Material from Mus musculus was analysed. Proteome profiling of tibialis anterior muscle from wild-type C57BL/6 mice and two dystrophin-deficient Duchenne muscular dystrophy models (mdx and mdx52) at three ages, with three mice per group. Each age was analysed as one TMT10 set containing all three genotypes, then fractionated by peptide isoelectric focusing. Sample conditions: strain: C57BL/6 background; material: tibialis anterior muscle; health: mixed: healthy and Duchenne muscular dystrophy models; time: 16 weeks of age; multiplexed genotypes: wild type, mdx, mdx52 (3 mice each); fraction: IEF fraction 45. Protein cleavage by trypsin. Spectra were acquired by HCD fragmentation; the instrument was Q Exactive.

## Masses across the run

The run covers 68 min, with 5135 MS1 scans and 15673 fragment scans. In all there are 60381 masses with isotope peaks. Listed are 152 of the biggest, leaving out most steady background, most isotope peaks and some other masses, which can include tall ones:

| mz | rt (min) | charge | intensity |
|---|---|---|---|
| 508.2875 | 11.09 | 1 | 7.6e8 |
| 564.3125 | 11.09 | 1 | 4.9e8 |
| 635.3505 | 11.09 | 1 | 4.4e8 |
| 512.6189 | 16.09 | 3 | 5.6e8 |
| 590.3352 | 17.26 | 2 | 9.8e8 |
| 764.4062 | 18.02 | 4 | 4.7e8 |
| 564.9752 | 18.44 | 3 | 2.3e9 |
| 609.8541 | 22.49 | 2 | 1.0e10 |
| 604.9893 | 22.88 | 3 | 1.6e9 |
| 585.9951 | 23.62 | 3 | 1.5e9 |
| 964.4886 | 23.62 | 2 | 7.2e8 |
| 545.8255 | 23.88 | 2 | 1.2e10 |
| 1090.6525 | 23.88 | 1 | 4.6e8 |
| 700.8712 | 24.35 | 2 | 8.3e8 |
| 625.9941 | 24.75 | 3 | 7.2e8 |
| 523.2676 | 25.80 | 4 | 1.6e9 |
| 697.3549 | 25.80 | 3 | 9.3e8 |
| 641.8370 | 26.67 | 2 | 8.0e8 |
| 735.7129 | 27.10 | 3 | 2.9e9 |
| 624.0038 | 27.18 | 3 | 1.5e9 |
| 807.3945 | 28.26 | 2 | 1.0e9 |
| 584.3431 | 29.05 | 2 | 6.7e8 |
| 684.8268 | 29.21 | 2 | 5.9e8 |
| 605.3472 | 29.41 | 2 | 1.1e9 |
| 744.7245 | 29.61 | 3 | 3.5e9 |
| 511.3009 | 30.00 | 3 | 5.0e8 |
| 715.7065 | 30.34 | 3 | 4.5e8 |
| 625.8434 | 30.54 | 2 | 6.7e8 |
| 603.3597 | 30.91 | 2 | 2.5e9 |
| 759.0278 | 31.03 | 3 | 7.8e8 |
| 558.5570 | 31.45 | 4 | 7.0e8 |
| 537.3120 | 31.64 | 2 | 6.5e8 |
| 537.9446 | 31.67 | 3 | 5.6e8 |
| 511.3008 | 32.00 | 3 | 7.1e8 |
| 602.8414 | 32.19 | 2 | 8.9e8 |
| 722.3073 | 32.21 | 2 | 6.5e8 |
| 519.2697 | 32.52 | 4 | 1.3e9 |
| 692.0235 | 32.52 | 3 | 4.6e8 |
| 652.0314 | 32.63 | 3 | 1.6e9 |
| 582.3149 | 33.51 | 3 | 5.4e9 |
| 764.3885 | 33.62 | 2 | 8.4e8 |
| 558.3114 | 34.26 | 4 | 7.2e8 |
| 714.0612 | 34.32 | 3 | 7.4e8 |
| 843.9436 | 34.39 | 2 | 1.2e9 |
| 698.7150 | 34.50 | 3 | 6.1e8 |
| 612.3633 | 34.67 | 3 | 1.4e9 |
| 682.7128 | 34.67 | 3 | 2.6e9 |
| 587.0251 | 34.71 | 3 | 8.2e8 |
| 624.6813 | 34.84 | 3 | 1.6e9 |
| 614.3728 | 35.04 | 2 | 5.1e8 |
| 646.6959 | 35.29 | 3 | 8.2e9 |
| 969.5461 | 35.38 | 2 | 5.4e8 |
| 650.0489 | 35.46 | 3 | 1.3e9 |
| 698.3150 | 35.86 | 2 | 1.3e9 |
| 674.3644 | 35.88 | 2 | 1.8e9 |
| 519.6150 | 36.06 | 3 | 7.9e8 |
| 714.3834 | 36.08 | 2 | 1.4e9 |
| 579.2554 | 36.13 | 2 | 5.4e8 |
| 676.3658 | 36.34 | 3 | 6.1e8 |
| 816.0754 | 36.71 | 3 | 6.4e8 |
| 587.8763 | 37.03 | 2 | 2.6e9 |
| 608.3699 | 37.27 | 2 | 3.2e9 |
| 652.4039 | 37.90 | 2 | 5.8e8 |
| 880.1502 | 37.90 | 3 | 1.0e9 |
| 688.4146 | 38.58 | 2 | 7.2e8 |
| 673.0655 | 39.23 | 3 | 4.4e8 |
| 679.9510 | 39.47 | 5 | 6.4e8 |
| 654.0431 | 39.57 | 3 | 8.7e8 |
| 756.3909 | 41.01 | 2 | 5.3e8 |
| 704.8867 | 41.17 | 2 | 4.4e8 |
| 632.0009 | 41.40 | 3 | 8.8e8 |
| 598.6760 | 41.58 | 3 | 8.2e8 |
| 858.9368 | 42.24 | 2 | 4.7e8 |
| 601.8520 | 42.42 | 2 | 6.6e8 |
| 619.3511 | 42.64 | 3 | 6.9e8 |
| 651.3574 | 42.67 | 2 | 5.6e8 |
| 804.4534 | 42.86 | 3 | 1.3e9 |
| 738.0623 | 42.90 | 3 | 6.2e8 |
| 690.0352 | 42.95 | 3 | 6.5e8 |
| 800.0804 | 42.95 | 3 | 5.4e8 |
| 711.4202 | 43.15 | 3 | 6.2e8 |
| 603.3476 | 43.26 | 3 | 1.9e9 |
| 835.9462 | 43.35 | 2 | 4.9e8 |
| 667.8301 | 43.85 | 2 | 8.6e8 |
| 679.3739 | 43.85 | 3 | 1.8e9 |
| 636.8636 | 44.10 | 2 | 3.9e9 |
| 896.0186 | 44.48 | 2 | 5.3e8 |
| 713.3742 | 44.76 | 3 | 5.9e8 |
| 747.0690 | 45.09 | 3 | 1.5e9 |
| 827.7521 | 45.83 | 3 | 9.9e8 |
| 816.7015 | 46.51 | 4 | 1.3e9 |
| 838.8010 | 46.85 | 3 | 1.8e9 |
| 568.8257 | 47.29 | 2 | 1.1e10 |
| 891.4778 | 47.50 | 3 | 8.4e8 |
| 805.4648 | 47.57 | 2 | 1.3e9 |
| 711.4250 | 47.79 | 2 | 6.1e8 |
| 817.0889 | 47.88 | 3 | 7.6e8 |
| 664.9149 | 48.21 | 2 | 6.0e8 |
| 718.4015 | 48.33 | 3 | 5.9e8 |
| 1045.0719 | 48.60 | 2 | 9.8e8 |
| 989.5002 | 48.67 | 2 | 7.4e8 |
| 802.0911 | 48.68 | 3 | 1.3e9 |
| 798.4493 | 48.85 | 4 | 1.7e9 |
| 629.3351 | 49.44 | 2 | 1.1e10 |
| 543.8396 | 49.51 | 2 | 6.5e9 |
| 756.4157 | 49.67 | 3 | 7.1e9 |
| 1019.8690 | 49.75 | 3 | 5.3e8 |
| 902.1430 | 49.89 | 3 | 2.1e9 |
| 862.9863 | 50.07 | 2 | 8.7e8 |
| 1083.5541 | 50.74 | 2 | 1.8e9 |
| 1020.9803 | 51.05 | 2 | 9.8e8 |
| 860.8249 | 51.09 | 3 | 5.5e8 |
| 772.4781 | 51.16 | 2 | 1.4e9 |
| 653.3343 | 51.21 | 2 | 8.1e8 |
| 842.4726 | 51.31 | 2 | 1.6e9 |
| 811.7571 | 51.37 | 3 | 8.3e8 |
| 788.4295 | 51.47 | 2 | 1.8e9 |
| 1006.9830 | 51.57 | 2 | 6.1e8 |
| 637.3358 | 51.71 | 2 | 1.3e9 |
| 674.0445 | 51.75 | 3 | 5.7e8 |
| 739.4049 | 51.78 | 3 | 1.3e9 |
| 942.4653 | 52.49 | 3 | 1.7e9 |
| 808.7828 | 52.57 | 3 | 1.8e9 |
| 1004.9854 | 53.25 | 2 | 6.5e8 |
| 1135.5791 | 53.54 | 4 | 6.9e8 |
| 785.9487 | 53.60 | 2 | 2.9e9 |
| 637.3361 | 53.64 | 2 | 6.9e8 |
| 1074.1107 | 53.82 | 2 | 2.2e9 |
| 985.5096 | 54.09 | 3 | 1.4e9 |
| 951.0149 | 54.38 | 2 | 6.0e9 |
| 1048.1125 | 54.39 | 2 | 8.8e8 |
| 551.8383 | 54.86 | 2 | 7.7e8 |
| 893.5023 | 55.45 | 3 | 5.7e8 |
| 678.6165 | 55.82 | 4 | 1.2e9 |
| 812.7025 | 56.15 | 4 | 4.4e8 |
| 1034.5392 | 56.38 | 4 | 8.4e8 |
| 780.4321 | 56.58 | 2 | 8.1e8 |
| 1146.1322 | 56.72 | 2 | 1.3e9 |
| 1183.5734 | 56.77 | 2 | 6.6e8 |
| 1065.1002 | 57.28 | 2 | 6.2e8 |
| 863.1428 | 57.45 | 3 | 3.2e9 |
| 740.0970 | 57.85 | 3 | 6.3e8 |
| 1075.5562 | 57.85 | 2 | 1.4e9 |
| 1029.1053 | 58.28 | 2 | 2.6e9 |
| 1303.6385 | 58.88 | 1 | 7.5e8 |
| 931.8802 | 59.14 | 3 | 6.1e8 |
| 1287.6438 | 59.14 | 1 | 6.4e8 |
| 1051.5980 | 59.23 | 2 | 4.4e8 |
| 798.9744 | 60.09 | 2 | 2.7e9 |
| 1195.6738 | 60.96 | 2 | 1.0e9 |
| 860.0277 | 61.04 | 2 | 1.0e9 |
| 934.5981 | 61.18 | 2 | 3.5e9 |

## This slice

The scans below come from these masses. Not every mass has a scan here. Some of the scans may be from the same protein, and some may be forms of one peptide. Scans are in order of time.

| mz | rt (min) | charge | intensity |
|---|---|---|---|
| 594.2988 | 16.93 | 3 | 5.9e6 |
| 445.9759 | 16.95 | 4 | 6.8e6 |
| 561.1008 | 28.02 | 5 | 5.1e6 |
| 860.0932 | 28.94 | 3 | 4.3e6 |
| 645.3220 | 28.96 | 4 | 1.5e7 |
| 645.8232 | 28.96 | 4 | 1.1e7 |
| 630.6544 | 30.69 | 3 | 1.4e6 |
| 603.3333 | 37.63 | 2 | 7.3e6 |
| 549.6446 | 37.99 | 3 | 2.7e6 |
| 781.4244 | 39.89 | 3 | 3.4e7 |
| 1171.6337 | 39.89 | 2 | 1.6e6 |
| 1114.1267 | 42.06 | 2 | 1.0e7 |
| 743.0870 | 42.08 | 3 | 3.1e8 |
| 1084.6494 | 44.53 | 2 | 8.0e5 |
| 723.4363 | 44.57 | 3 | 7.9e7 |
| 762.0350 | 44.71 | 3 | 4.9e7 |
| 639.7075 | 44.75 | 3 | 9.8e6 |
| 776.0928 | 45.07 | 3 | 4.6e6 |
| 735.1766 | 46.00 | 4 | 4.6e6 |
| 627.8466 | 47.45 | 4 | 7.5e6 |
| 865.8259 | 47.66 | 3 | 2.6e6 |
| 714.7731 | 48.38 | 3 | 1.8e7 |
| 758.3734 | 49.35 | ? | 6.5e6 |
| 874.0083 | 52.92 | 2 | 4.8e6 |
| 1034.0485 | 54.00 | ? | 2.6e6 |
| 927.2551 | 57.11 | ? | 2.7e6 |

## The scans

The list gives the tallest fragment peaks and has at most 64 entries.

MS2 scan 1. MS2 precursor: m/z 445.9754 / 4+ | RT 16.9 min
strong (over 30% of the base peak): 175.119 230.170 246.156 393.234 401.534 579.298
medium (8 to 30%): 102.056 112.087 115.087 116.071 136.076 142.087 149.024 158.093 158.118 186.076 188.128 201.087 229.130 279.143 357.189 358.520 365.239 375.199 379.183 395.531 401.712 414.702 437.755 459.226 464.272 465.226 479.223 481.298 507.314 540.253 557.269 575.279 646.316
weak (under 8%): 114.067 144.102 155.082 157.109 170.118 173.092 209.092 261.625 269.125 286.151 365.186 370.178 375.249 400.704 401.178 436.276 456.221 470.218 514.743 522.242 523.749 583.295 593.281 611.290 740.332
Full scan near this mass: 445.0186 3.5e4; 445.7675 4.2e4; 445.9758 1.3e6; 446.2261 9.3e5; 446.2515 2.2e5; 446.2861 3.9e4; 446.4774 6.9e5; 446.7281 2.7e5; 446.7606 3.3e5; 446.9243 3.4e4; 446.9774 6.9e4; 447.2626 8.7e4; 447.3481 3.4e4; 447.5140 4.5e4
Likeliest peptide: [+229.1629]-YADERDRAEAEAR
Reliability: secure, 99%
Source protein: Myosin-11 (Myh11, O08638)
Fragment ions: 102.056 [imm. E]; 112.087 [imm. R-NH3]; 136.076 [imm. Y]; 157.109 [y(1)-H2O]; 158.093 [y(1)-NH3]; 173.092 [internal AE-CO]; 175.119 [y(1)]; 201.087 [internal AE]; 229.130 [y(2)-NH3]; 230.170 [whole tag]; 246.156 [y(2)]; 286.151 [internal ER]; 357.189 [y(3)-H2O]; 358.520 [y(9)(3+)]; 365.239 [a(1)]; 375.199 [y(3)]; 393.234 [b(1)]; 401.178 [internal DER]; 401.534 [y(10)(3+)]; 401.712 [y(7)(2+)]; 436.276 [a(2)]; 459.226 [y(8)(2+)]; 464.272 [b(2)]; 557.269 [y(5)-H2O]; 575.279 [y(5)]; 579.298 [b(3)]; 593.281 [y(10)-NH3(2+)]; 646.316 [y(6)]

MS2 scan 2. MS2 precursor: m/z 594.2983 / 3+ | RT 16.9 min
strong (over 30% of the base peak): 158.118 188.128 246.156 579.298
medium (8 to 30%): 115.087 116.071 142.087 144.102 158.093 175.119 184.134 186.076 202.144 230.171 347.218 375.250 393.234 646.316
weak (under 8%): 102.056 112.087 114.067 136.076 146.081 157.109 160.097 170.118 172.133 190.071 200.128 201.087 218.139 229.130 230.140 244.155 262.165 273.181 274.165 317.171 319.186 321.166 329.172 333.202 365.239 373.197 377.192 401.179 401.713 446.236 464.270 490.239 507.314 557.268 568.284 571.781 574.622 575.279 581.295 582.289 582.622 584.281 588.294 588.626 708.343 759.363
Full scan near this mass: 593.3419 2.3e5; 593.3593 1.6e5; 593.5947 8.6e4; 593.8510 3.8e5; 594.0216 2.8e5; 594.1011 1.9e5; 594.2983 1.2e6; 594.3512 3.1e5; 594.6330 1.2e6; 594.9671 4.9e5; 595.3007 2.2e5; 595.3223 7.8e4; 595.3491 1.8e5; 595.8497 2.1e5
The same neutral mass as scan 1, in a different charge state and at about the same time. The peaks in common include that scan's b(1), b(2), b(3), y(1), y(2), y(5), y(6) and y(7)(2+).
Likeliest peptide: [+229.1629]-YADERDRAEAEAR
Reliability: secure, 99%
Source protein: Myosin-11 (Myh11, O08638)
Fragment ions: 102.056 [imm. E]; 112.087 [imm. R-NH3]; 136.076 [imm. Y]; 157.109 [y(1)-H2O]; 158.093 [y(1)-NH3]; 175.119 [y(1)]; 229.130 [y(2)-NH3]; 230.171 [whole tag]; 246.156 [y(2)]; 365.239 [a(1)]; 393.234 [b(1)]; 401.179 [internal DER]; 401.713 [y(7)(2+)]; 446.236 [y(4)]; 464.270 [b(2)]; 490.239 [b(6)(2+)]; 557.268 [y(5)-H2O]; 568.284 [b(7)(2+)]; 575.279 [y(5)]; 579.298 [b(3)]; 588.294 [p-H2O(3+)]; 588.626 [p-NH3(3+)]; 646.316 [y(6)]; 708.343 [b(4)]; 759.363 [b(11)-H2O(2+)]

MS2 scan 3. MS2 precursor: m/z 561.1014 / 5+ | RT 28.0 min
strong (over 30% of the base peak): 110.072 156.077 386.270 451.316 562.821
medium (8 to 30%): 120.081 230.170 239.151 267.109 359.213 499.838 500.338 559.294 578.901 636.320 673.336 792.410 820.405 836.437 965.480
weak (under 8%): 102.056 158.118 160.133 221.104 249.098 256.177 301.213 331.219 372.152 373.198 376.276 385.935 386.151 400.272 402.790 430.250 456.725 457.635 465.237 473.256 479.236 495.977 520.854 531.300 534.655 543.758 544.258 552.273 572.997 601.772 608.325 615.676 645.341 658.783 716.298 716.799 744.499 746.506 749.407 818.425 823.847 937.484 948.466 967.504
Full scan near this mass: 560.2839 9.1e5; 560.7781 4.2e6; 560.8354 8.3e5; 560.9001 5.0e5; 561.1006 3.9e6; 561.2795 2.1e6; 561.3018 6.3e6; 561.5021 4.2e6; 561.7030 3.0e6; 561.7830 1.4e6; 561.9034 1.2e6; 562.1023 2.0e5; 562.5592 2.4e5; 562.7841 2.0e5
Likeliest peptide: [+229.1629]-EAENFHEDDDVDVRPAK[+229.1629]K[+229.1629]
Reliability: secure, 99%
Source protein: Nexilin (Nexn, Q7TPW1)
Fragment ions: 102.056 [imm. E]; 110.072 [imm. H]; 120.081 [imm. F]; 230.170 [whole tag]; 249.098 [internal HE-H2O]; 256.177 [internal VR]; 267.109 [internal HE]; 301.213 [y(4)(3+)]; 331.219 [a(1)]; 359.213 [b(1)]; 376.276 [y(1)]; 386.270 [y(6)(3+)]; 402.790 [y(3)(2+)]; 430.250 [b(2)]; 451.316 [y(4)(2+)]; 457.635 [y(8)(3+)]; 479.236 [b(6)(2+)]; 495.977 [y(9)(3+)]; 520.854 [y(5)-NH3(2+)]; 531.300 [a(3)]; 543.758 [b(7)(2+)]; 544.258 [b(7)(2+)+i]; 559.294 [b(3)]; 578.901 [y(6)(2+)]; 615.676 [y(12)(3+)]; 645.341 [a(4)]; 658.783 [b(9)(2+)]; 673.336 [b(4)]; 716.298 [b(10)(2+)]; 716.799 [b(10)(2+)+i]; 792.410 [a(5)]; 820.405 [b(5)]

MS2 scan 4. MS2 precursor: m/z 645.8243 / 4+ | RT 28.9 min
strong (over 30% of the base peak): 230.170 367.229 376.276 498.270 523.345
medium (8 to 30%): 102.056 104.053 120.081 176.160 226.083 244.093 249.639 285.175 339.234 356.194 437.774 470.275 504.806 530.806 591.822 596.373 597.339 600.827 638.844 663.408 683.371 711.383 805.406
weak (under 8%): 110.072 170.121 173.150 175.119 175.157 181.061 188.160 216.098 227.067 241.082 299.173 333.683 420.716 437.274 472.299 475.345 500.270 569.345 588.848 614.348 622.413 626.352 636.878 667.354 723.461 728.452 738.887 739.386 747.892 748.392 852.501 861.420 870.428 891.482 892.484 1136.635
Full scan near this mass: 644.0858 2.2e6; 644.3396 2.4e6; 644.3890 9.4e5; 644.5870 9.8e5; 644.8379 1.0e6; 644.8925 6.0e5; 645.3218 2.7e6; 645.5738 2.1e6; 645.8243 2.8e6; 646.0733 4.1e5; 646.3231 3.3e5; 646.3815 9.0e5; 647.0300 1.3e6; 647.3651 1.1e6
Likeliest peptide: [+229.1629]-HMVNEEDENQDRETVFK[+229.1629] as its M+2 isotope
Reliability: secure, 99%
Source protein: Nexilin (Nexn, Q7TPW1)
Fragment ions: 102.056 [imm. E]; 104.053 [imm. M]; 110.072 [imm. H]; 120.081 [imm. F]; 216.098 [internal NE-CO]; 226.083 [internal NE-H2O]; 230.170 [whole tag]; 244.093 [internal NE]; 249.639 [b(2)(2+)]; 299.173 [b(3)(2+)]; 339.234 [a(1)]; 356.194 [b(4)(2+)]; 367.229 [b(1)]; 376.276 [y(1)]; 420.716 [b(5)(2+)]; 470.275 [a(2)]; 498.270 [b(2)]; 504.806 [y(6)(2+)]; 523.345 [y(2)]; 569.345 [a(3)]; 597.339 [b(3)]; 622.413 [y(3)]; 626.352 [y(8)(2+)]; 683.371 [y(9)(2+)]; 711.383 [b(4)]; 723.461 [y(4)]; 738.887 [y(10)-H2O(2+)]; 739.386 [y(10)-H2O(2+)+i]; 747.892 [y(10)(2+)]; 748.392 [y(10)(2+)+i]; 805.406 [y(11)(2+)]; 852.501 [y(5)]; 861.420 [y(12)-NH3(2+)]

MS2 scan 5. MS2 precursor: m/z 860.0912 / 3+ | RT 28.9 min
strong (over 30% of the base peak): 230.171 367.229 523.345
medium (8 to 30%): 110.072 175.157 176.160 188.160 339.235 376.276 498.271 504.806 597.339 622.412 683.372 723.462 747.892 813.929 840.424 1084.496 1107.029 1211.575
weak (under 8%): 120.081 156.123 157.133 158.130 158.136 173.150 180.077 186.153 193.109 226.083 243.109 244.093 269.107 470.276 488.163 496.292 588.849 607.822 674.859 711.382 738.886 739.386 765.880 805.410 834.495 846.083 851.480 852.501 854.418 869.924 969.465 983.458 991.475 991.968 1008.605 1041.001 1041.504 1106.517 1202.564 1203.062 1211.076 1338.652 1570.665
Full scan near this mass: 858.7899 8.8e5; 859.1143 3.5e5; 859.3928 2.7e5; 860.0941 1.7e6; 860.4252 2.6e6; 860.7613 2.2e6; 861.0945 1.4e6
Likeliest peptide: [+229.1629]-HMVNEEDENQDRETVFK[+229.1629]
Reliability: secure, 99%
Source protein: Nexilin (Nexn, Q7TPW1)
Fragment ions: 110.072 [imm. H]; 120.081 [imm. F]; 226.083 [internal NE-H2O]; 230.171 [whole tag]; 243.109 [internal NQ]; 244.093 [internal NE]; 339.235 [a(1)]; 367.229 [b(1)]; 376.276 [y(1)]; 470.276 [a(2)]; 488.163 [internal NEED]; 496.292 [y(6)-NH3(2+)]; 498.271 [b(2)]; 504.806 [y(6)(2+)]; 523.345 [y(2)]; 597.339 [b(3)]; 622.412 [y(3)]; 674.859 [y(9)-NH3(2+)]; 683.372 [y(9)(2+)]; 711.382 [b(4)]; 723.462 [y(4)]; 738.886 [y(10)-H2O(2+)]; 739.386 [y(10)-H2O(2+)+i]; 747.892 [y(10)(2+)]; 805.410 [y(11)(2+)]; 834.495 [y(5)-H2O]; 840.424 [b(5)]; 852.501 [y(5)]; 854.418 [p-NH3(3+)]; 869.924 [y(12)(2+)]; 969.465 [b(6)]; 991.475 [y(14)(2+)]; 991.968 [y(14)(2+)+i]; 1008.605 [y(6)]; 1041.001 [y(15)(2+)]; 1041.504 [y(15)(2+)+i]; 1084.496 [b(7)]; 1106.517 [y(16)(2+)]; 1107.029 [y(16)(2+)+i]; 1570.665 [b(11)]

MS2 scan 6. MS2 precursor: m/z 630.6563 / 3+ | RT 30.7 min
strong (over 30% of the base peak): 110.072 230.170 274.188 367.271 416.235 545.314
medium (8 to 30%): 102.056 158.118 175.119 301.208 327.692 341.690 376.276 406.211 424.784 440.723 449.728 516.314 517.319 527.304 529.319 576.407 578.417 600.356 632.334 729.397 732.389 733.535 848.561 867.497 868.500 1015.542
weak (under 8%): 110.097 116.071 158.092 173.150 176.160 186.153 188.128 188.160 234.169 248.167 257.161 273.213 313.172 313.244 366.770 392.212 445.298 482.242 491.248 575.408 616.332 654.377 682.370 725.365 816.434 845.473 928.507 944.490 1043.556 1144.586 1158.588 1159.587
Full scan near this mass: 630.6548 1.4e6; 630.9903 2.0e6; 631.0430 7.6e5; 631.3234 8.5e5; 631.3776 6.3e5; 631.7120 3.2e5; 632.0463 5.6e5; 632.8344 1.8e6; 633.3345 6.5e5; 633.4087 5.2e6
Likeliest peptide: [+229.1629]-SK[+100.0160]HESM[+15.9949]ISELEVR
Reliability: probable, 90%
Source protein: Myosin-11 (Myh11, O08638)
Fragment ions: 102.056 [imm. E]; 110.072 [imm. H]; 158.092 [y(1)-NH3]; 175.119 [y(1)]; 230.170 [whole tag]; 257.161 [y(2)-NH3]; 274.188 [y(2)]; 341.690 [b(3)(2+)]; 406.211 [b(4)(2+)]; 440.723 [b(5)-H2O(2+)]; 449.728 [b(5)(2+)]; 516.314 [y(4)]; 517.319 [a(2)]; 527.304 [b(2)-H2O]; 545.314 [b(2)]; 654.377 [a(3)]; 682.370 [b(3)]; 732.389 [y(6)]; 845.473 [y(7)]; 928.507 [y(8)-CH4SO]; 1015.542 [y(9)-CH4SO]; 1144.586 [y(10)-CH4SO]

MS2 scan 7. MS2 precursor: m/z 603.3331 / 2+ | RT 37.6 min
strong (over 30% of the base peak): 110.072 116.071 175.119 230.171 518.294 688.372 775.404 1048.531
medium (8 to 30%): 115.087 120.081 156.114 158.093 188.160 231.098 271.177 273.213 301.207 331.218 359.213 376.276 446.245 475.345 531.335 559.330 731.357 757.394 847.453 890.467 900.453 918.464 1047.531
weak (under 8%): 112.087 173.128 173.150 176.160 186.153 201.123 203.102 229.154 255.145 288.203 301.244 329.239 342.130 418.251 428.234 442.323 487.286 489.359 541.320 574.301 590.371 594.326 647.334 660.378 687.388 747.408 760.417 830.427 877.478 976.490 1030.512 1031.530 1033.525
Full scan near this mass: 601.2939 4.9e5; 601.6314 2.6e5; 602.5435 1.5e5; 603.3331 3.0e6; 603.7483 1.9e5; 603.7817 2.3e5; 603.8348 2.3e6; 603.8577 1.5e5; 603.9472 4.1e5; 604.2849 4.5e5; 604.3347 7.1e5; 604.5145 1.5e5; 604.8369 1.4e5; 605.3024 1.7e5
Likeliest peptide: [+229.1629]-ESIESE[+14.0157]IR
Reliability: probable, 90%
Source protein: Transitional endoplasmic reticulum ATPase (Vcp, Q01853)
Fragment ions: 112.087 [imm. R-NH3]; 158.093 [y(1)-NH3]; 173.128 [internal SI-CO]; 175.119 [y(1)]; 201.123 [internal SI]; 203.102 [internal SE[+14.0157]-CO]; 230.171 [whole tag]; 231.098 [internal SE[+14.0157]]; 271.177 [y(2)-NH3]; 288.203 [y(2)]; 331.218 [a(1)]; 359.213 [b(1)]; 418.251 [a(2)]; 428.234 [b(2)-H2O]; 446.245 [b(2)]; 518.294 [y(4)]; 531.335 [a(3)]; 541.320 [b(3)-H2O]; 559.330 [b(3)]; 594.326 [p-H2O(2+)]; 647.334 [y(5)]; 660.378 [a(4)]; 688.372 [b(4)]; 747.408 [a(5)]; 757.394 [b(5)-H2O]; 760.417 [y(6)]; 775.404 [b(5)]; 830.427 [y(7)-NH3]; 847.453 [y(7)]; 890.467 [a(6)]; 900.453 [b(6)-H2O]; 918.464 [b(6)]

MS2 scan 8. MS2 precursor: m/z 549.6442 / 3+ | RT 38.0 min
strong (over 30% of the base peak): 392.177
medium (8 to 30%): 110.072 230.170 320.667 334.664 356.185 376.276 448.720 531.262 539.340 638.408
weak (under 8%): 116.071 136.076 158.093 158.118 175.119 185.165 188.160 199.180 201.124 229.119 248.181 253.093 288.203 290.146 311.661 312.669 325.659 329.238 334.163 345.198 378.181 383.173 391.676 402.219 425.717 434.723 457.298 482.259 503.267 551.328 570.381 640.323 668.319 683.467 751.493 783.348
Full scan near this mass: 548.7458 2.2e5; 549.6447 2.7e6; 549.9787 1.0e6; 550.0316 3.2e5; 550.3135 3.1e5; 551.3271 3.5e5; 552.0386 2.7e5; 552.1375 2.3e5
Likeliest peptide: [+229.1629]-DGEHDLIVYK[+229.1629]
Reliability: secure, 99%
Source protein: Dedicator of cytokinesis protein 1 (Dock1, Q8BUR4)
Fragment ions: 110.072 [imm. H]; 136.076 [imm. Y]; 201.124 [internal DL-CO]; 229.119 [internal DL]; 230.170 [whole tag]; 253.093 [internal HD]; 325.659 [b(4)-H2O(2+)]; 334.664 [b(4)(2+)]; 345.198 [b(1)]; 376.276 [y(1)]; 383.173 [b(5)-H2O(2+)]; 392.177 [b(5)(2+)]; 402.219 [b(2)]; 448.720 [b(6)(2+)]; 503.267 [a(3)]; 531.262 [b(3)]; 539.340 [y(2)]; 638.408 [y(3)]; 640.323 [a(4)]; 668.319 [b(4)]; 751.493 [y(4)]; 783.348 [b(5)]

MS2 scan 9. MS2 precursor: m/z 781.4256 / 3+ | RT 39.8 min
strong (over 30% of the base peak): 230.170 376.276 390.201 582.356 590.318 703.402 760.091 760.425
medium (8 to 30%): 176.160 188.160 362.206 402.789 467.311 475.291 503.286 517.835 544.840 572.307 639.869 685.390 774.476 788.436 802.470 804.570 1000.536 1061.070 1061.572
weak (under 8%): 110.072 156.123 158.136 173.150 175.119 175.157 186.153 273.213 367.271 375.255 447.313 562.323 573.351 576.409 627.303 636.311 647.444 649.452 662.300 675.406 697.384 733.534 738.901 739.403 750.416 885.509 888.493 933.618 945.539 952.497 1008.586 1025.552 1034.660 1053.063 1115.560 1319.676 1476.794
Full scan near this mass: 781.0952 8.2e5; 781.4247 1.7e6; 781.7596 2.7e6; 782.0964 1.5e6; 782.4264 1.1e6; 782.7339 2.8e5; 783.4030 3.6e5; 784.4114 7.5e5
Likeliest peptide: [+229.1629]-C[+57.0215]LSLVM[+15.9949]DDETEAK[+229.1629]K[+229.1629]
Reliability: secure, 99%
Source protein: Nexilin (Nexn, Q7TPW1)
Fragment ions: 230.170 [whole tag]; 362.206 [a(1)]; 367.271 [y(2)(2+)]; 376.276 [y(1)]; 390.201 [b(1)]; 402.789 [y(3)(2+)]; 467.311 [y(4)(2+)]; 475.291 [a(2)]; 503.286 [b(2)]; 517.835 [y(5)(2+)]; 562.323 [a(3)]; 572.307 [b(3)-H2O]; 573.351 [y(6)-H2O(2+)]; 582.356 [y(6)(2+)]; 590.318 [b(3)]; 639.869 [y(7)(2+)]; 675.406 [a(4)]; 685.390 [b(4)-H2O]; 697.384 [y(8)(2+)]; 703.402 [b(4)]; 733.534 [y(2)]; 760.091 [p-CH4SO(3+)]; 760.425 [p-CH4SO(3+)+i]; 774.476 [a(5)]; 802.470 [b(5)]; 804.570 [y(3)]; 885.509 [b(6)-CH4SO]; 933.618 [y(4)]; 1000.536 [b(7)-CH4SO]; 1034.660 [y(5)]; 1115.560 [b(8)-CH4SO]; 1476.794 [y(9)-CH4SO]

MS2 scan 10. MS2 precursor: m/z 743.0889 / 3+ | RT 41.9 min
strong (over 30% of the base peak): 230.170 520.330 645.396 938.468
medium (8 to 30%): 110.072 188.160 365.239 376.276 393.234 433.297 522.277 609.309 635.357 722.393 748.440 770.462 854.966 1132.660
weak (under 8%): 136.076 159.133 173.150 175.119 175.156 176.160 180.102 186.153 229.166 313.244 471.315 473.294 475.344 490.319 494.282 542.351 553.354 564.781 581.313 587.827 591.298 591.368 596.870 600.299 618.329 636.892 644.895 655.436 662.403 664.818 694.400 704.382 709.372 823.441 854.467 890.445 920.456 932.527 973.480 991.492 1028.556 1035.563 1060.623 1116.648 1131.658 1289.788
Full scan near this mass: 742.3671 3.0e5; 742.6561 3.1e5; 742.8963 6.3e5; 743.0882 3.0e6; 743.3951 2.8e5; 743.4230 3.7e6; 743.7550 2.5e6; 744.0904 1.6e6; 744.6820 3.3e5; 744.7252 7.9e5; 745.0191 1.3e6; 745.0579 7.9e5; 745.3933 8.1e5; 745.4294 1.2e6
Likeliest peptide: [+229.1629]-YESLTDPSK[+229.1629]LDSGK[+229.1629]
Reliability: secure, 99%
Source protein: Heat shock protein HSP 90-beta (Hsp90ab1, P11499) (or a close relative)
Fragment ions: 136.076 [imm. Y]; 230.170 [whole tag]; 365.239 [a(1)]; 376.276 [y(1)]; 393.234 [b(1)]; 433.297 [y(2)]; 494.282 [a(2)]; 520.330 [y(3)]; 522.277 [b(2)]; 542.351 [internal PSK[+229.1629]]; 553.354 [y(6)(2+)]; 581.313 [a(3)]; 591.298 [b(3)-H2O]; 596.870 [y(7)(2+)]; 609.309 [b(3)]; 618.329 [y(4)-NH3]; 635.357 [y(4)]; 645.396 [y(8)(2+)]; 655.436 [internal PSK[+229.1629]L]; 694.400 [y(9)-NH3(2+)]; 704.382 [b(4)-H2O]; 722.393 [b(4)]; 748.440 [y(5)]; 770.462 [internal PSK[+229.1629]LD]; 823.441 [b(5)]; 854.467 [b(11)(2+)]; 854.966 [b(11)(2+)+i]; 920.456 [b(6)-H2O]; 938.468 [b(6)]; 1289.788 [y(8)]

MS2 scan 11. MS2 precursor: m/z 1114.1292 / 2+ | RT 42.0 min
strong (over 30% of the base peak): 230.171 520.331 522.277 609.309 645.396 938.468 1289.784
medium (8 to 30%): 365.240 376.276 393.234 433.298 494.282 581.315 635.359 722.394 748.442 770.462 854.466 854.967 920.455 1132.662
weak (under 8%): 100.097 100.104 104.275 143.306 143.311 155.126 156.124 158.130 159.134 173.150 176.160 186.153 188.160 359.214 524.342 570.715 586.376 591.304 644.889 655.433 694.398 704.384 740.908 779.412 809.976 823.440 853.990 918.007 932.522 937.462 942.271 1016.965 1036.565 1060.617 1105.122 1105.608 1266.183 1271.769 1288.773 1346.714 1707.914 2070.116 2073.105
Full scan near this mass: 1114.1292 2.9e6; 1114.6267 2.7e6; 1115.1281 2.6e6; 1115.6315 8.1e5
The same neutral mass as scan 10, at another charge and at about the same time. The peaks in common include that scan's b(11)(2+), y(1), y(2), y(3), y(4), y(5), y(8) and y(8)(2+).
Likeliest peptide: [+229.1629]-YESLTDPSK[+229.1629]LDSGK[+229.1629]
Reliability: secure, 99%
Source protein: Heat shock protein HSP 90-beta (Hsp90ab1, P11499) (or a close relative)
Fragment ions: 230.171 [whole tag]; 365.240 [a(1)]; 376.276 [y(1)]; 393.234 [b(1)]; 433.298 [y(2)]; 494.282 [a(2)]; 520.331 [y(3)]; 522.277 [b(2)]; 581.315 [a(3)]; 586.376 [internal K[+229.1629]LD]; 591.304 [b(3)-H2O]; 609.309 [b(3)]; 635.359 [y(4)]; 645.396 [y(8)(2+)]; 655.433 [internal PSK[+229.1629]L]; 694.398 [y(9)-NH3(2+)]; 704.384 [b(4)-H2O]; 722.394 [b(4)]; 748.442 [y(5)]; 770.462 [internal PSK[+229.1629]LD]; 809.976 [y(11)(2+)]; 823.440 [b(5)]; 854.466 [b(11)(2+)]; 854.967 [b(11)(2+)+i]; 918.007 [y(13)(2+)]; 920.455 [b(6)-H2O]; 938.468 [b(6)]; 1105.122 [p-H2O(2+)]; 1105.608 [p-NH3(2+)]; 1271.769 [y(8)-H2O]; 1289.784 [y(8)]; 1707.914 [b(11)]

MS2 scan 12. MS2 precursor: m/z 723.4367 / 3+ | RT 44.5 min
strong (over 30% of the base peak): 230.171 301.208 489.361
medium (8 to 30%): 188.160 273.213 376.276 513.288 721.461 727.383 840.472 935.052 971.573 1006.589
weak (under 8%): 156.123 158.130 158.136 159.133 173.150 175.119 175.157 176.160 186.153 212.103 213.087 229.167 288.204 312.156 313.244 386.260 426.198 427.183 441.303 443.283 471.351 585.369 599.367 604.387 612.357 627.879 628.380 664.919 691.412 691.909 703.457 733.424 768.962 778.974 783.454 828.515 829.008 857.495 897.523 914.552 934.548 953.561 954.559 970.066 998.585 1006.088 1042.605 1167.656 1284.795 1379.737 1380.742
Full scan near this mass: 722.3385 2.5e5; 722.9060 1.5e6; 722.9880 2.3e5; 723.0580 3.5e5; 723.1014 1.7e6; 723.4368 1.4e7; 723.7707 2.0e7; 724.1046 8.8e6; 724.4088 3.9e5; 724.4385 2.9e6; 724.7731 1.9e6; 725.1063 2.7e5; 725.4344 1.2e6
Likeliest peptide: [+229.1629]-APDVDIK[+229.1629]GPNVDIK[+229.1629]
Reliability: secure, 99%
Source protein: AHNAK nucleoprotein (Ahnak, E9Q616)
Fragment ions: 212.103 [internal PN]; 213.087 [internal PD]; 230.171 [whole tag]; 273.213 [a(1)]; 301.208 [b(1)]; 312.156 [internal PDV]; 376.276 [y(1)]; 426.198 [internal PNVD]; 427.183 [internal PDVD]; 471.351 [y(2)-H2O]; 489.361 [y(2)]; 513.288 [b(3)]; 599.367 [b(7)(2+)]; 604.387 [y(3)]; 612.357 [b(4)]; 627.879 [b(8)(2+)]; 628.380 [b(8)(2+)+i]; 664.919 [y(8)(2+)]; 703.457 [y(4)]; 721.461 [y(9)(2+)]; 727.383 [b(5)]; 733.424 [b(10)(2+)]; 778.974 [y(10)(2+)]; 828.515 [y(11)(2+)]; 840.472 [b(6)]; 897.523 [y(6)-NH3]; 914.552 [y(6)]; 934.548 [y(13)(2+)]; 935.052 [y(13)(2+)+i]; 953.561 [y(7)-H2O]; 971.573 [y(7)]

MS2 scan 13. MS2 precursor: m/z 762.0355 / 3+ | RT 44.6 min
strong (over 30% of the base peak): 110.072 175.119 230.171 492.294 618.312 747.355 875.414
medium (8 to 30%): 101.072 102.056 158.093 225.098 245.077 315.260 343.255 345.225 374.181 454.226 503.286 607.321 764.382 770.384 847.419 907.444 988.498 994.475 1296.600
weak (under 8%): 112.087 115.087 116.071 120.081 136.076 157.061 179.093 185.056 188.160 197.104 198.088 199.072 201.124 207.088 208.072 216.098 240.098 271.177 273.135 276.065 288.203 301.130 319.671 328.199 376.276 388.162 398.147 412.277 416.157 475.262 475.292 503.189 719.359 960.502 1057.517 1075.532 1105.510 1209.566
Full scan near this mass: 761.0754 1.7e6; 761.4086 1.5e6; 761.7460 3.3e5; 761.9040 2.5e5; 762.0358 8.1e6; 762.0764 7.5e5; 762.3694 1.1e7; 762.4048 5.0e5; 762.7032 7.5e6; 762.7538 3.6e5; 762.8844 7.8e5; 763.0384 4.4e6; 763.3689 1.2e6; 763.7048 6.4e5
Likeliest peptide: [+229.1629]-LC[+57.0215]DEQLSSQSHYDFGLR
Reliability: secure, 99%
Source protein: Cytoplasmic dynein 1 heavy chain 1 (Dync1h1, Q9JHU4)
Fragment ions: 101.072 [imm. Q]; 102.056 [imm. E]; 110.072 [imm. H]; 112.087 [imm. R-NH3]; 120.081 [imm. F]; 136.076 [imm. Y]; 158.093 [y(1)-NH3]; 175.119 [y(1)]; 197.104 [internal SH-CO]; 198.088 [internal SQ-H2O]; 201.124 [internal LS]; 207.088 [internal SH-H2O]; 216.098 [internal SQ]; 225.098 [internal SH]; 230.171 [whole tag]; 245.077 [internal DE]; 271.177 [y(2)-NH3]; 273.135 [internal HY-CO]; 276.065 [internal C[+57.0215]D]; 288.203 [y(2)]; 301.130 [internal HY]; 315.260 [a(1)]; 328.199 [y(3)-NH3]; 343.255 [b(1)]; 345.225 [y(3)]; 388.162 [internal SHY]; 416.157 [internal HYD]; 454.226 [y(7)(2+)]; 475.262 [y(4)-NH3]; 475.292 [a(2)]; 492.294 [y(4)]; 503.189 [internal SHYD]; 503.286 [b(2)]; 607.321 [y(5)]; 618.312 [b(3)]; 719.359 [a(4)]; 747.355 [b(4)]; 770.384 [y(6)]; 847.419 [a(5)]; 875.414 [b(5)]; 907.444 [y(7)]; 960.502 [a(6)]; 988.498 [b(6)]; 994.475 [y(8)]; 1057.517 [b(7)-H2O]; 1075.532 [b(7)]; 1105.510 [y(9)-NH3]; 1209.566 [y(10)]; 1296.600 [y(11)]

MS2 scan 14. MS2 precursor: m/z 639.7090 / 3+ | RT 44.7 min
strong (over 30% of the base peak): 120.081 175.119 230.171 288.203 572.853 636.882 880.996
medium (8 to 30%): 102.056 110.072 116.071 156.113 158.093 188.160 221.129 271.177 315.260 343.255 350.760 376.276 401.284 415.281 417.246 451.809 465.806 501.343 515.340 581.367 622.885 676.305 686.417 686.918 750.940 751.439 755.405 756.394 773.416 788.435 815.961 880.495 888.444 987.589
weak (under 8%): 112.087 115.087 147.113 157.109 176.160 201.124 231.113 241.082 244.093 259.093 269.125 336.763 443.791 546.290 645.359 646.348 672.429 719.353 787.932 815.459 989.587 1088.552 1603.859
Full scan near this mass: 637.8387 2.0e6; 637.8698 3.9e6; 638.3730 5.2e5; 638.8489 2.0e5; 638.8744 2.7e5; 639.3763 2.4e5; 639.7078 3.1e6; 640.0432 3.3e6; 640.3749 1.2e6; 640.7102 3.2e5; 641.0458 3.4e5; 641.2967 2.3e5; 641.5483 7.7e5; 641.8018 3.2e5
Likeliest peptide: [+229.1629]-IK[+229.1629]ETVDQVEELR
Reliability: secure, 99%
Source protein: Cytoplasmic dynein 1 heavy chain 1 (Dync1h1, Q9JHU4)
Fragment ions: 102.056 [imm. E]; 112.087 [imm. R-NH3]; 157.109 [y(1)-H2O]; 158.093 [y(1)-NH3]; 175.119 [y(1)]; 201.124 [internal TV]; 230.171 [whole tag]; 241.082 [internal EE-H2O]; 244.093 [internal DQ]; 259.093 [internal EE]; 271.177 [y(2)-NH3]; 288.203 [y(2)]; 315.260 [a(1)]; 343.255 [b(1)]; 350.760 [b(2)(2+)]; 415.281 [b(3)(2+)]; 417.246 [y(3)]; 465.806 [b(4)(2+)]; 515.340 [b(5)(2+)]; 546.290 [y(4)]; 572.853 [b(6)(2+)]; 636.882 [b(7)(2+)]; 645.359 [y(5)]; 686.417 [b(8)(2+)]; 686.918 [b(8)(2+)+i]; 750.940 [b(9)(2+)]; 751.439 [b(9)(2+)+i]; 755.405 [y(6)-H2O]; 756.394 [y(6)-NH3]; 773.416 [y(6)]; 787.932 [y(11)(2+)]; 788.435 [y(11)(2+)+i]; 815.459 [b(10)(2+)]; 815.961 [b(10)(2+)+i]; 888.444 [y(7)]; 1088.552 [y(9)]

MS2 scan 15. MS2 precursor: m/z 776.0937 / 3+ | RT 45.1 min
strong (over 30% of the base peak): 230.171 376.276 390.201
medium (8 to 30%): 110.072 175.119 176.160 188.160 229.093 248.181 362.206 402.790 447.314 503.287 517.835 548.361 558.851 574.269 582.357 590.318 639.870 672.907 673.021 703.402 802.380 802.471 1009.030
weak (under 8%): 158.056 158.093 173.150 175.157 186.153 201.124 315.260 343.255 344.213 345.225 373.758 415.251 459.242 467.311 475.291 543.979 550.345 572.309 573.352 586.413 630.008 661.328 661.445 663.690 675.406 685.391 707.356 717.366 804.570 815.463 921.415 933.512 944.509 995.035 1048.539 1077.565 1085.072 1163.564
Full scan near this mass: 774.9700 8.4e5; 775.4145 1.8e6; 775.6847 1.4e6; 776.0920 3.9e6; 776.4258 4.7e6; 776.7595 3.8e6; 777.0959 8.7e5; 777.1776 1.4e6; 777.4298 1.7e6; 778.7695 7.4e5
Compared with scan 9, the neutral mass is about 16.00 Da lighter. Recurring here: that scan's b(5), y(1), y(3), y(3)(2+), y(4)(2+), y(5)(2+), y(6)(2+) and y(7)(2+).
Likeliest peptide: [+229.1629]-C[+57.0215]LSLVMDDETEAK[+229.1629]K[+229.1629]
Reliability: secure, 98%
Source protein: Nexilin (Nexn, Q7TPW1)
Fragment ions: 230.171 [whole tag]; 362.206 [a(1)]; 376.276 [y(1)]; 390.201 [b(1)]; 402.790 [y(3)(2+)]; 467.311 [y(4)(2+)]; 475.291 [a(2)]; 503.287 [b(2)]; 517.835 [y(5)(2+)]; 572.309 [b(3)-H2O]; 573.352 [y(6)-H2O(2+)]; 582.357 [y(6)(2+)]; 590.318 [b(3)]; 639.870 [y(7)(2+)]; 675.406 [a(4)]; 685.391 [b(4)-H2O]; 703.402 [b(4)]; 802.471 [b(5)]; 804.570 [y(3)]; 933.512 [b(6)]; 1048.539 [b(7)]; 1163.564 [b(8)]

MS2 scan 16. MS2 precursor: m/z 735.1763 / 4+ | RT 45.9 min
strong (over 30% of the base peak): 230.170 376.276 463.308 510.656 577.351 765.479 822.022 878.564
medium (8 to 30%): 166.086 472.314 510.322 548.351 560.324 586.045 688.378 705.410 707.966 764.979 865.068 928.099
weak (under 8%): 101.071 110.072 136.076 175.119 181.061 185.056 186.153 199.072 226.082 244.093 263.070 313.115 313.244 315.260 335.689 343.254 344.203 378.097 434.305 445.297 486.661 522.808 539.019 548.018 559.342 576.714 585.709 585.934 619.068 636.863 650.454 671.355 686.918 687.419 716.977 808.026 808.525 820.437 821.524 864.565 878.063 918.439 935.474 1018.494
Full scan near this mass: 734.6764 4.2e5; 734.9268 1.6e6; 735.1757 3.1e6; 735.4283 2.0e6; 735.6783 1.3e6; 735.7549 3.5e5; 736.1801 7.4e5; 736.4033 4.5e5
Likeliest peptide: [+229.1629]-IK[+229.1629]K[+229.1629]LEDDILVM[+15.9949]DDQNSK[+229.1629] as its M+1 isotope
Reliability: secure, 99%
Source protein: Myosin-11 (Myh11, O08638)
Fragment ions: 101.071 [imm. Q]; 230.170 [whole tag]; 244.093 [internal DQ]; 263.070 [internal M[+15.9949]D]; 315.260 [a(1)]; 343.254 [b(1)]; 344.203 [y(4)-H2O(2+)]; 376.276 [y(1)]; 378.097 [internal M[+15.9949]DD]; 445.297 [y(2)-H2O]; 463.308 [y(2)]; 472.314 [b(6)(3+)]; 510.656 [b(7)(3+)]; 548.351 [b(8)(3+)]; 559.342 [y(3)-H2O]; 560.324 [y(3)-NH3]; 577.351 [y(3)]; 585.934 [b(4)(2+)]; 586.045 [b(9)(3+)]; 619.068 [b(10)(3+)]; 650.454 [b(5)(2+)]; 688.378 [y(4)-NH3]; 705.410 [y(4)]; 707.966 [b(6)(2+)]; 765.479 [b(7)(2+)]; 820.437 [y(5)]; 822.022 [b(8)(2+)]; 878.564 [b(9)(2+)]; 918.439 [y(6)-NH3]; 928.099 [b(10)(2+)]

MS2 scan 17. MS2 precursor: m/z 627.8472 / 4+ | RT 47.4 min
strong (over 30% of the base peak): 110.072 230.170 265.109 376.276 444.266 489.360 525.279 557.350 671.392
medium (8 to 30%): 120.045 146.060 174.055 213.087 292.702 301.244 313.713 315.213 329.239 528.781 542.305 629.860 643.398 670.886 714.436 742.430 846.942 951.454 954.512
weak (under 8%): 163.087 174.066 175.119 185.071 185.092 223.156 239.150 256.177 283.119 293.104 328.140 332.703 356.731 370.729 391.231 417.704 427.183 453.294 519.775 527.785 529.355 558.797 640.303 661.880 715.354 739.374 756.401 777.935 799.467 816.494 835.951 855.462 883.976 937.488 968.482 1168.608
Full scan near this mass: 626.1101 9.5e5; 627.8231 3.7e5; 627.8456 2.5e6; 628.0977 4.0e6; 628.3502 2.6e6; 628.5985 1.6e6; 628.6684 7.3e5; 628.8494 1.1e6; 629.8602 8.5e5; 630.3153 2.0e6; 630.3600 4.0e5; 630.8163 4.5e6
Likeliest peptide: [+229.1629]-VDINAPDVDVRGPDW[+3.9949]HLK[+229.1629]
Reliability: probable, 90%
Source protein: AHNAK nucleoprotein (Ahnak, E9Q616)
Fragment ions: 110.072 [imm. H]; 185.092 [internal PD-CO]; 213.087 [internal PD]; 230.170 [whole tag]; 256.177 [internal VR]; 301.244 [a(1)]; 313.713 [y(3)(2+)]; 328.140 [internal W[+3.9949]H]; 329.239 [b(1)]; 376.276 [y(1)]; 427.183 [internal PDVD]; 444.266 [b(2)]; 489.360 [y(2)]; 529.355 [a(3)]; 557.350 [b(3)]; 643.398 [a(4)]; 661.880 [y(9)-H2O(2+)]; 670.886 [y(9)(2+)]; 671.392 [b(4)]; 714.436 [a(5)]; 742.430 [b(5)]; 777.935 [y(11)(2+)]; 799.467 [y(4)-NH3]; 816.494 [y(4)]; 846.942 [b(14)(2+)]; 883.976 [y(13)(2+)]; 937.488 [b(7)-NH3]; 954.512 [b(7)]; 1168.608 [b(9)]

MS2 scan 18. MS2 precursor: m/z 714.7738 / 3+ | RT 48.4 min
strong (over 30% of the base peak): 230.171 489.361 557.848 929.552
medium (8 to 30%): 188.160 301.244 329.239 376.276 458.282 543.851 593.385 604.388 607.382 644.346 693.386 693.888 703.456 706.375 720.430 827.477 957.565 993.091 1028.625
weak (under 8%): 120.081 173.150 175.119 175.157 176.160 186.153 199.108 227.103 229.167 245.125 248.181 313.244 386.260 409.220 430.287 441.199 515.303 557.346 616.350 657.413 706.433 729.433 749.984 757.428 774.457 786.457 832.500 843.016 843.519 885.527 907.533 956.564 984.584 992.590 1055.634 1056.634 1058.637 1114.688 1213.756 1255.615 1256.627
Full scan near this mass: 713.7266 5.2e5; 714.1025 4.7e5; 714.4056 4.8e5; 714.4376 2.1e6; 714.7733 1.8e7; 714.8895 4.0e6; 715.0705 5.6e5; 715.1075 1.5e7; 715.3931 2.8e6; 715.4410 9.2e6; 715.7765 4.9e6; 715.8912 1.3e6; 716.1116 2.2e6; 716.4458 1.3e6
Likeliest peptide: [+229.1629]-VEGEIK[+229.1629]VPEVDIK[+229.1629]
Reliability: secure, 99%
Source protein: AHNAK nucleoprotein (Ahnak, E9Q616)
Fragment ions: 199.108 [internal PE-CO]; 227.103 [internal PE]; 230.171 [whole tag]; 301.244 [a(1)]; 329.239 [b(1)]; 376.276 [y(1)]; 430.287 [a(2)]; 441.199 [internal PEVD]; 458.282 [b(2)]; 489.361 [y(2)]; 515.303 [b(3)]; 557.848 [b(6)(2+)]; 604.388 [y(3)]; 607.382 [b(7)(2+)]; 616.350 [a(4)]; 644.346 [b(4)]; 657.413 [internal GEIK[+229.1629]]; 703.456 [y(4)]; 720.430 [b(9)(2+)]; 729.433 [a(5)]; 749.984 [y(9)(2+)]; 757.428 [b(5)]; 827.477 [b(11)(2+)]; 832.500 [y(5)]; 843.016 [y(11)(2+)]; 843.519 [y(11)(2+)+i]; 907.533 [y(12)(2+)]; 929.552 [y(6)]; 1028.625 [y(7)]; 1114.688 [b(6)]; 1213.756 [b(7)]

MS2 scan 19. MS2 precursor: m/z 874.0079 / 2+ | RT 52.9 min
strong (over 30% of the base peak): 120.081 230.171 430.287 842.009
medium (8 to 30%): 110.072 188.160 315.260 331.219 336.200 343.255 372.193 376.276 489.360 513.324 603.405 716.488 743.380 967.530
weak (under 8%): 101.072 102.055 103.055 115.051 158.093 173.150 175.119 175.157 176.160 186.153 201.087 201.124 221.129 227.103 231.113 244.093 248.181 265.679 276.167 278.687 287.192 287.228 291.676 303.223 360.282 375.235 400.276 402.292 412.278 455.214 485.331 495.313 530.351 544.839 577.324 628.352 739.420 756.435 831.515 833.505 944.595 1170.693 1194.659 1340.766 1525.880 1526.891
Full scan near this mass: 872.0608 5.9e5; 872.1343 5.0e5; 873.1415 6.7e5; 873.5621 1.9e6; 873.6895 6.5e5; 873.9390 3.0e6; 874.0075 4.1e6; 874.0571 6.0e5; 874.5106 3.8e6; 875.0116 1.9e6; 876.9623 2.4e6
Likeliest peptide: [+229.1629]-ISM[+15.9949]PEIDLNLK[+229.1629]
Reliability: secure, 99%
Source protein: AHNAK nucleoprotein (Ahnak, E9Q616)
Fragment ions: 102.055 [imm. E]; 230.171 [whole tag]; 315.260 [a(1)]; 343.255 [b(1)]; 376.276 [y(1)]; 402.292 [a(2)]; 412.278 [b(2)-H2O]; 430.287 [b(2)]; 455.214 [internal PEID]; 489.360 [y(2)]; 513.324 [b(3)-CH4SO]; 577.324 [b(3)]; 603.405 [y(3)]; 716.488 [y(4)]; 739.420 [b(5)-CH4SO]; 831.515 [y(5)]; 842.009 [p-CH4SO(2+)]; 944.595 [y(6)]; 967.530 [b(7)-CH4SO]; 1170.693 [y(8)]; 1194.659 [b(9)-CH4SO]; 1340.766 [y(10)-CH4SO]

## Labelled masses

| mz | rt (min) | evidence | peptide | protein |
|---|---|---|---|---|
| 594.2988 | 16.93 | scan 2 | [+229.1629]-YADERDRAEAEAR | Myh11 |
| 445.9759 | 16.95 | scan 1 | [+229.1629]-YADERDRAEAEAR | Myh11 |
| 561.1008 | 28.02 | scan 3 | [+229.1629]-EAENFHEDDDVDVRPAK[+229.1629]K[+229.1629] | Nexn |
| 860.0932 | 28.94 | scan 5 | [+229.1629]-HMVNEEDENQDRETVFK[+229.1629] | Nexn |
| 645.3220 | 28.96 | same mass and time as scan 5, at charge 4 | [+229.1629]-HMVNEEDENQDRETVFK[+229.1629] | Nexn |
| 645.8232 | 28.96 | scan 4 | [+229.1629]-HMVNEEDENQDRETVFK[+229.1629] as its M+2 isotope | Nexn |
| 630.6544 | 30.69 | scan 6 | [+229.1629]-SK[+100.0160]HESM[+15.9949]ISELEVR | Myh11 |
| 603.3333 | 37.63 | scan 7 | [+229.1629]-ESIESE[+14.0157]IR | Vcp |
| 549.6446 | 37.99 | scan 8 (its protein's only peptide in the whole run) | [+229.1629]-DGEHDLIVYK[+229.1629] | Dock1 (rests on one peptide) |
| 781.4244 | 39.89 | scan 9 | [+229.1629]-C[+57.0215]LSLVM[+15.9949]DDETEAK[+229.1629]K[+229.1629] | Nexn |
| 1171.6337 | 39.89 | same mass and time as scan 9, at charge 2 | [+229.1629]-C[+57.0215]LSLVM[+15.9949]DDETEAK[+229.1629]K[+229.1629] | Nexn |
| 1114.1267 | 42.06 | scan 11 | [+229.1629]-YESLTDPSK[+229.1629]LDSGK[+229.1629] | Hsp90ab1 (or a close relative) |
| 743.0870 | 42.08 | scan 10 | [+229.1629]-YESLTDPSK[+229.1629]LDSGK[+229.1629] | Hsp90ab1 (or a close relative) |
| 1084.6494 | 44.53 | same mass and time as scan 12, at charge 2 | [+229.1629]-APDVDIK[+229.1629]GPNVDIK[+229.1629] | Ahnak |
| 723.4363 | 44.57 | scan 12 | [+229.1629]-APDVDIK[+229.1629]GPNVDIK[+229.1629] | Ahnak |
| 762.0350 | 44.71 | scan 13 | [+229.1629]-LC[+57.0215]DEQLSSQSHYDFGLR | Dync1h1 |
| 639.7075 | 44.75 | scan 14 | [+229.1629]-IK[+229.1629]ETVDQVEELR | Dync1h1 |
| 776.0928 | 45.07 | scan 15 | [+229.1629]-C[+57.0215]LSLVMDDETEAK[+229.1629]K[+229.1629] | Nexn |
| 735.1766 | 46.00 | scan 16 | [+229.1629]-IK[+229.1629]K[+229.1629]LEDDILVM[+15.9949]DDQNSK[+229.1629] as its M+1 isotope | Myh11 |
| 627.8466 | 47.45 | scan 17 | [+229.1629]-VDINAPDVDVRGPDW[+3.9949]HLK[+229.1629] | Ahnak |
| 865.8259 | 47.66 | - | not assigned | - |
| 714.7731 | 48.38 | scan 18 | [+229.1629]-VEGEIK[+229.1629]VPEVDIK[+229.1629] | Ahnak |
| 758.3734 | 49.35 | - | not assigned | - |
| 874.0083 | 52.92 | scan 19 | [+229.1629]-ISM[+15.9949]PEIDLNLK[+229.1629] | Ahnak |
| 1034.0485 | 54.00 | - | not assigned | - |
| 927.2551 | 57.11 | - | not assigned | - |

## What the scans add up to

- Scans 1, 2, 6 and 16: 3 peptides of Myosin-11 (Myh11, O08638). These scans cover residues 980-996, 1030-1042 and 1467-1479 of its 1972 residues.
- Scans 3, 4, 5, 9 and 15: 3 peptides of Nexilin (Nexn, Q7TPW1). These scans cover residues 157-170, 218-234 and 416-433 of its 607 residues.
- Scans 12, 17, 18 and 19: 4 peptides of AHNAK nucleoprotein (Ahnak, E9Q616). These scans cover residues 1097-1110, 1806-1823, 2590-2602 and 3021-3031 of its 5656 residues.
- Scans 13 and 14: 2 peptides of Cytoplasmic dynein 1 heavy chain 1 (Dync1h1, Q9JHU4). These scans cover residues 2073-2089 and 3206-3217 of its 4644 residues.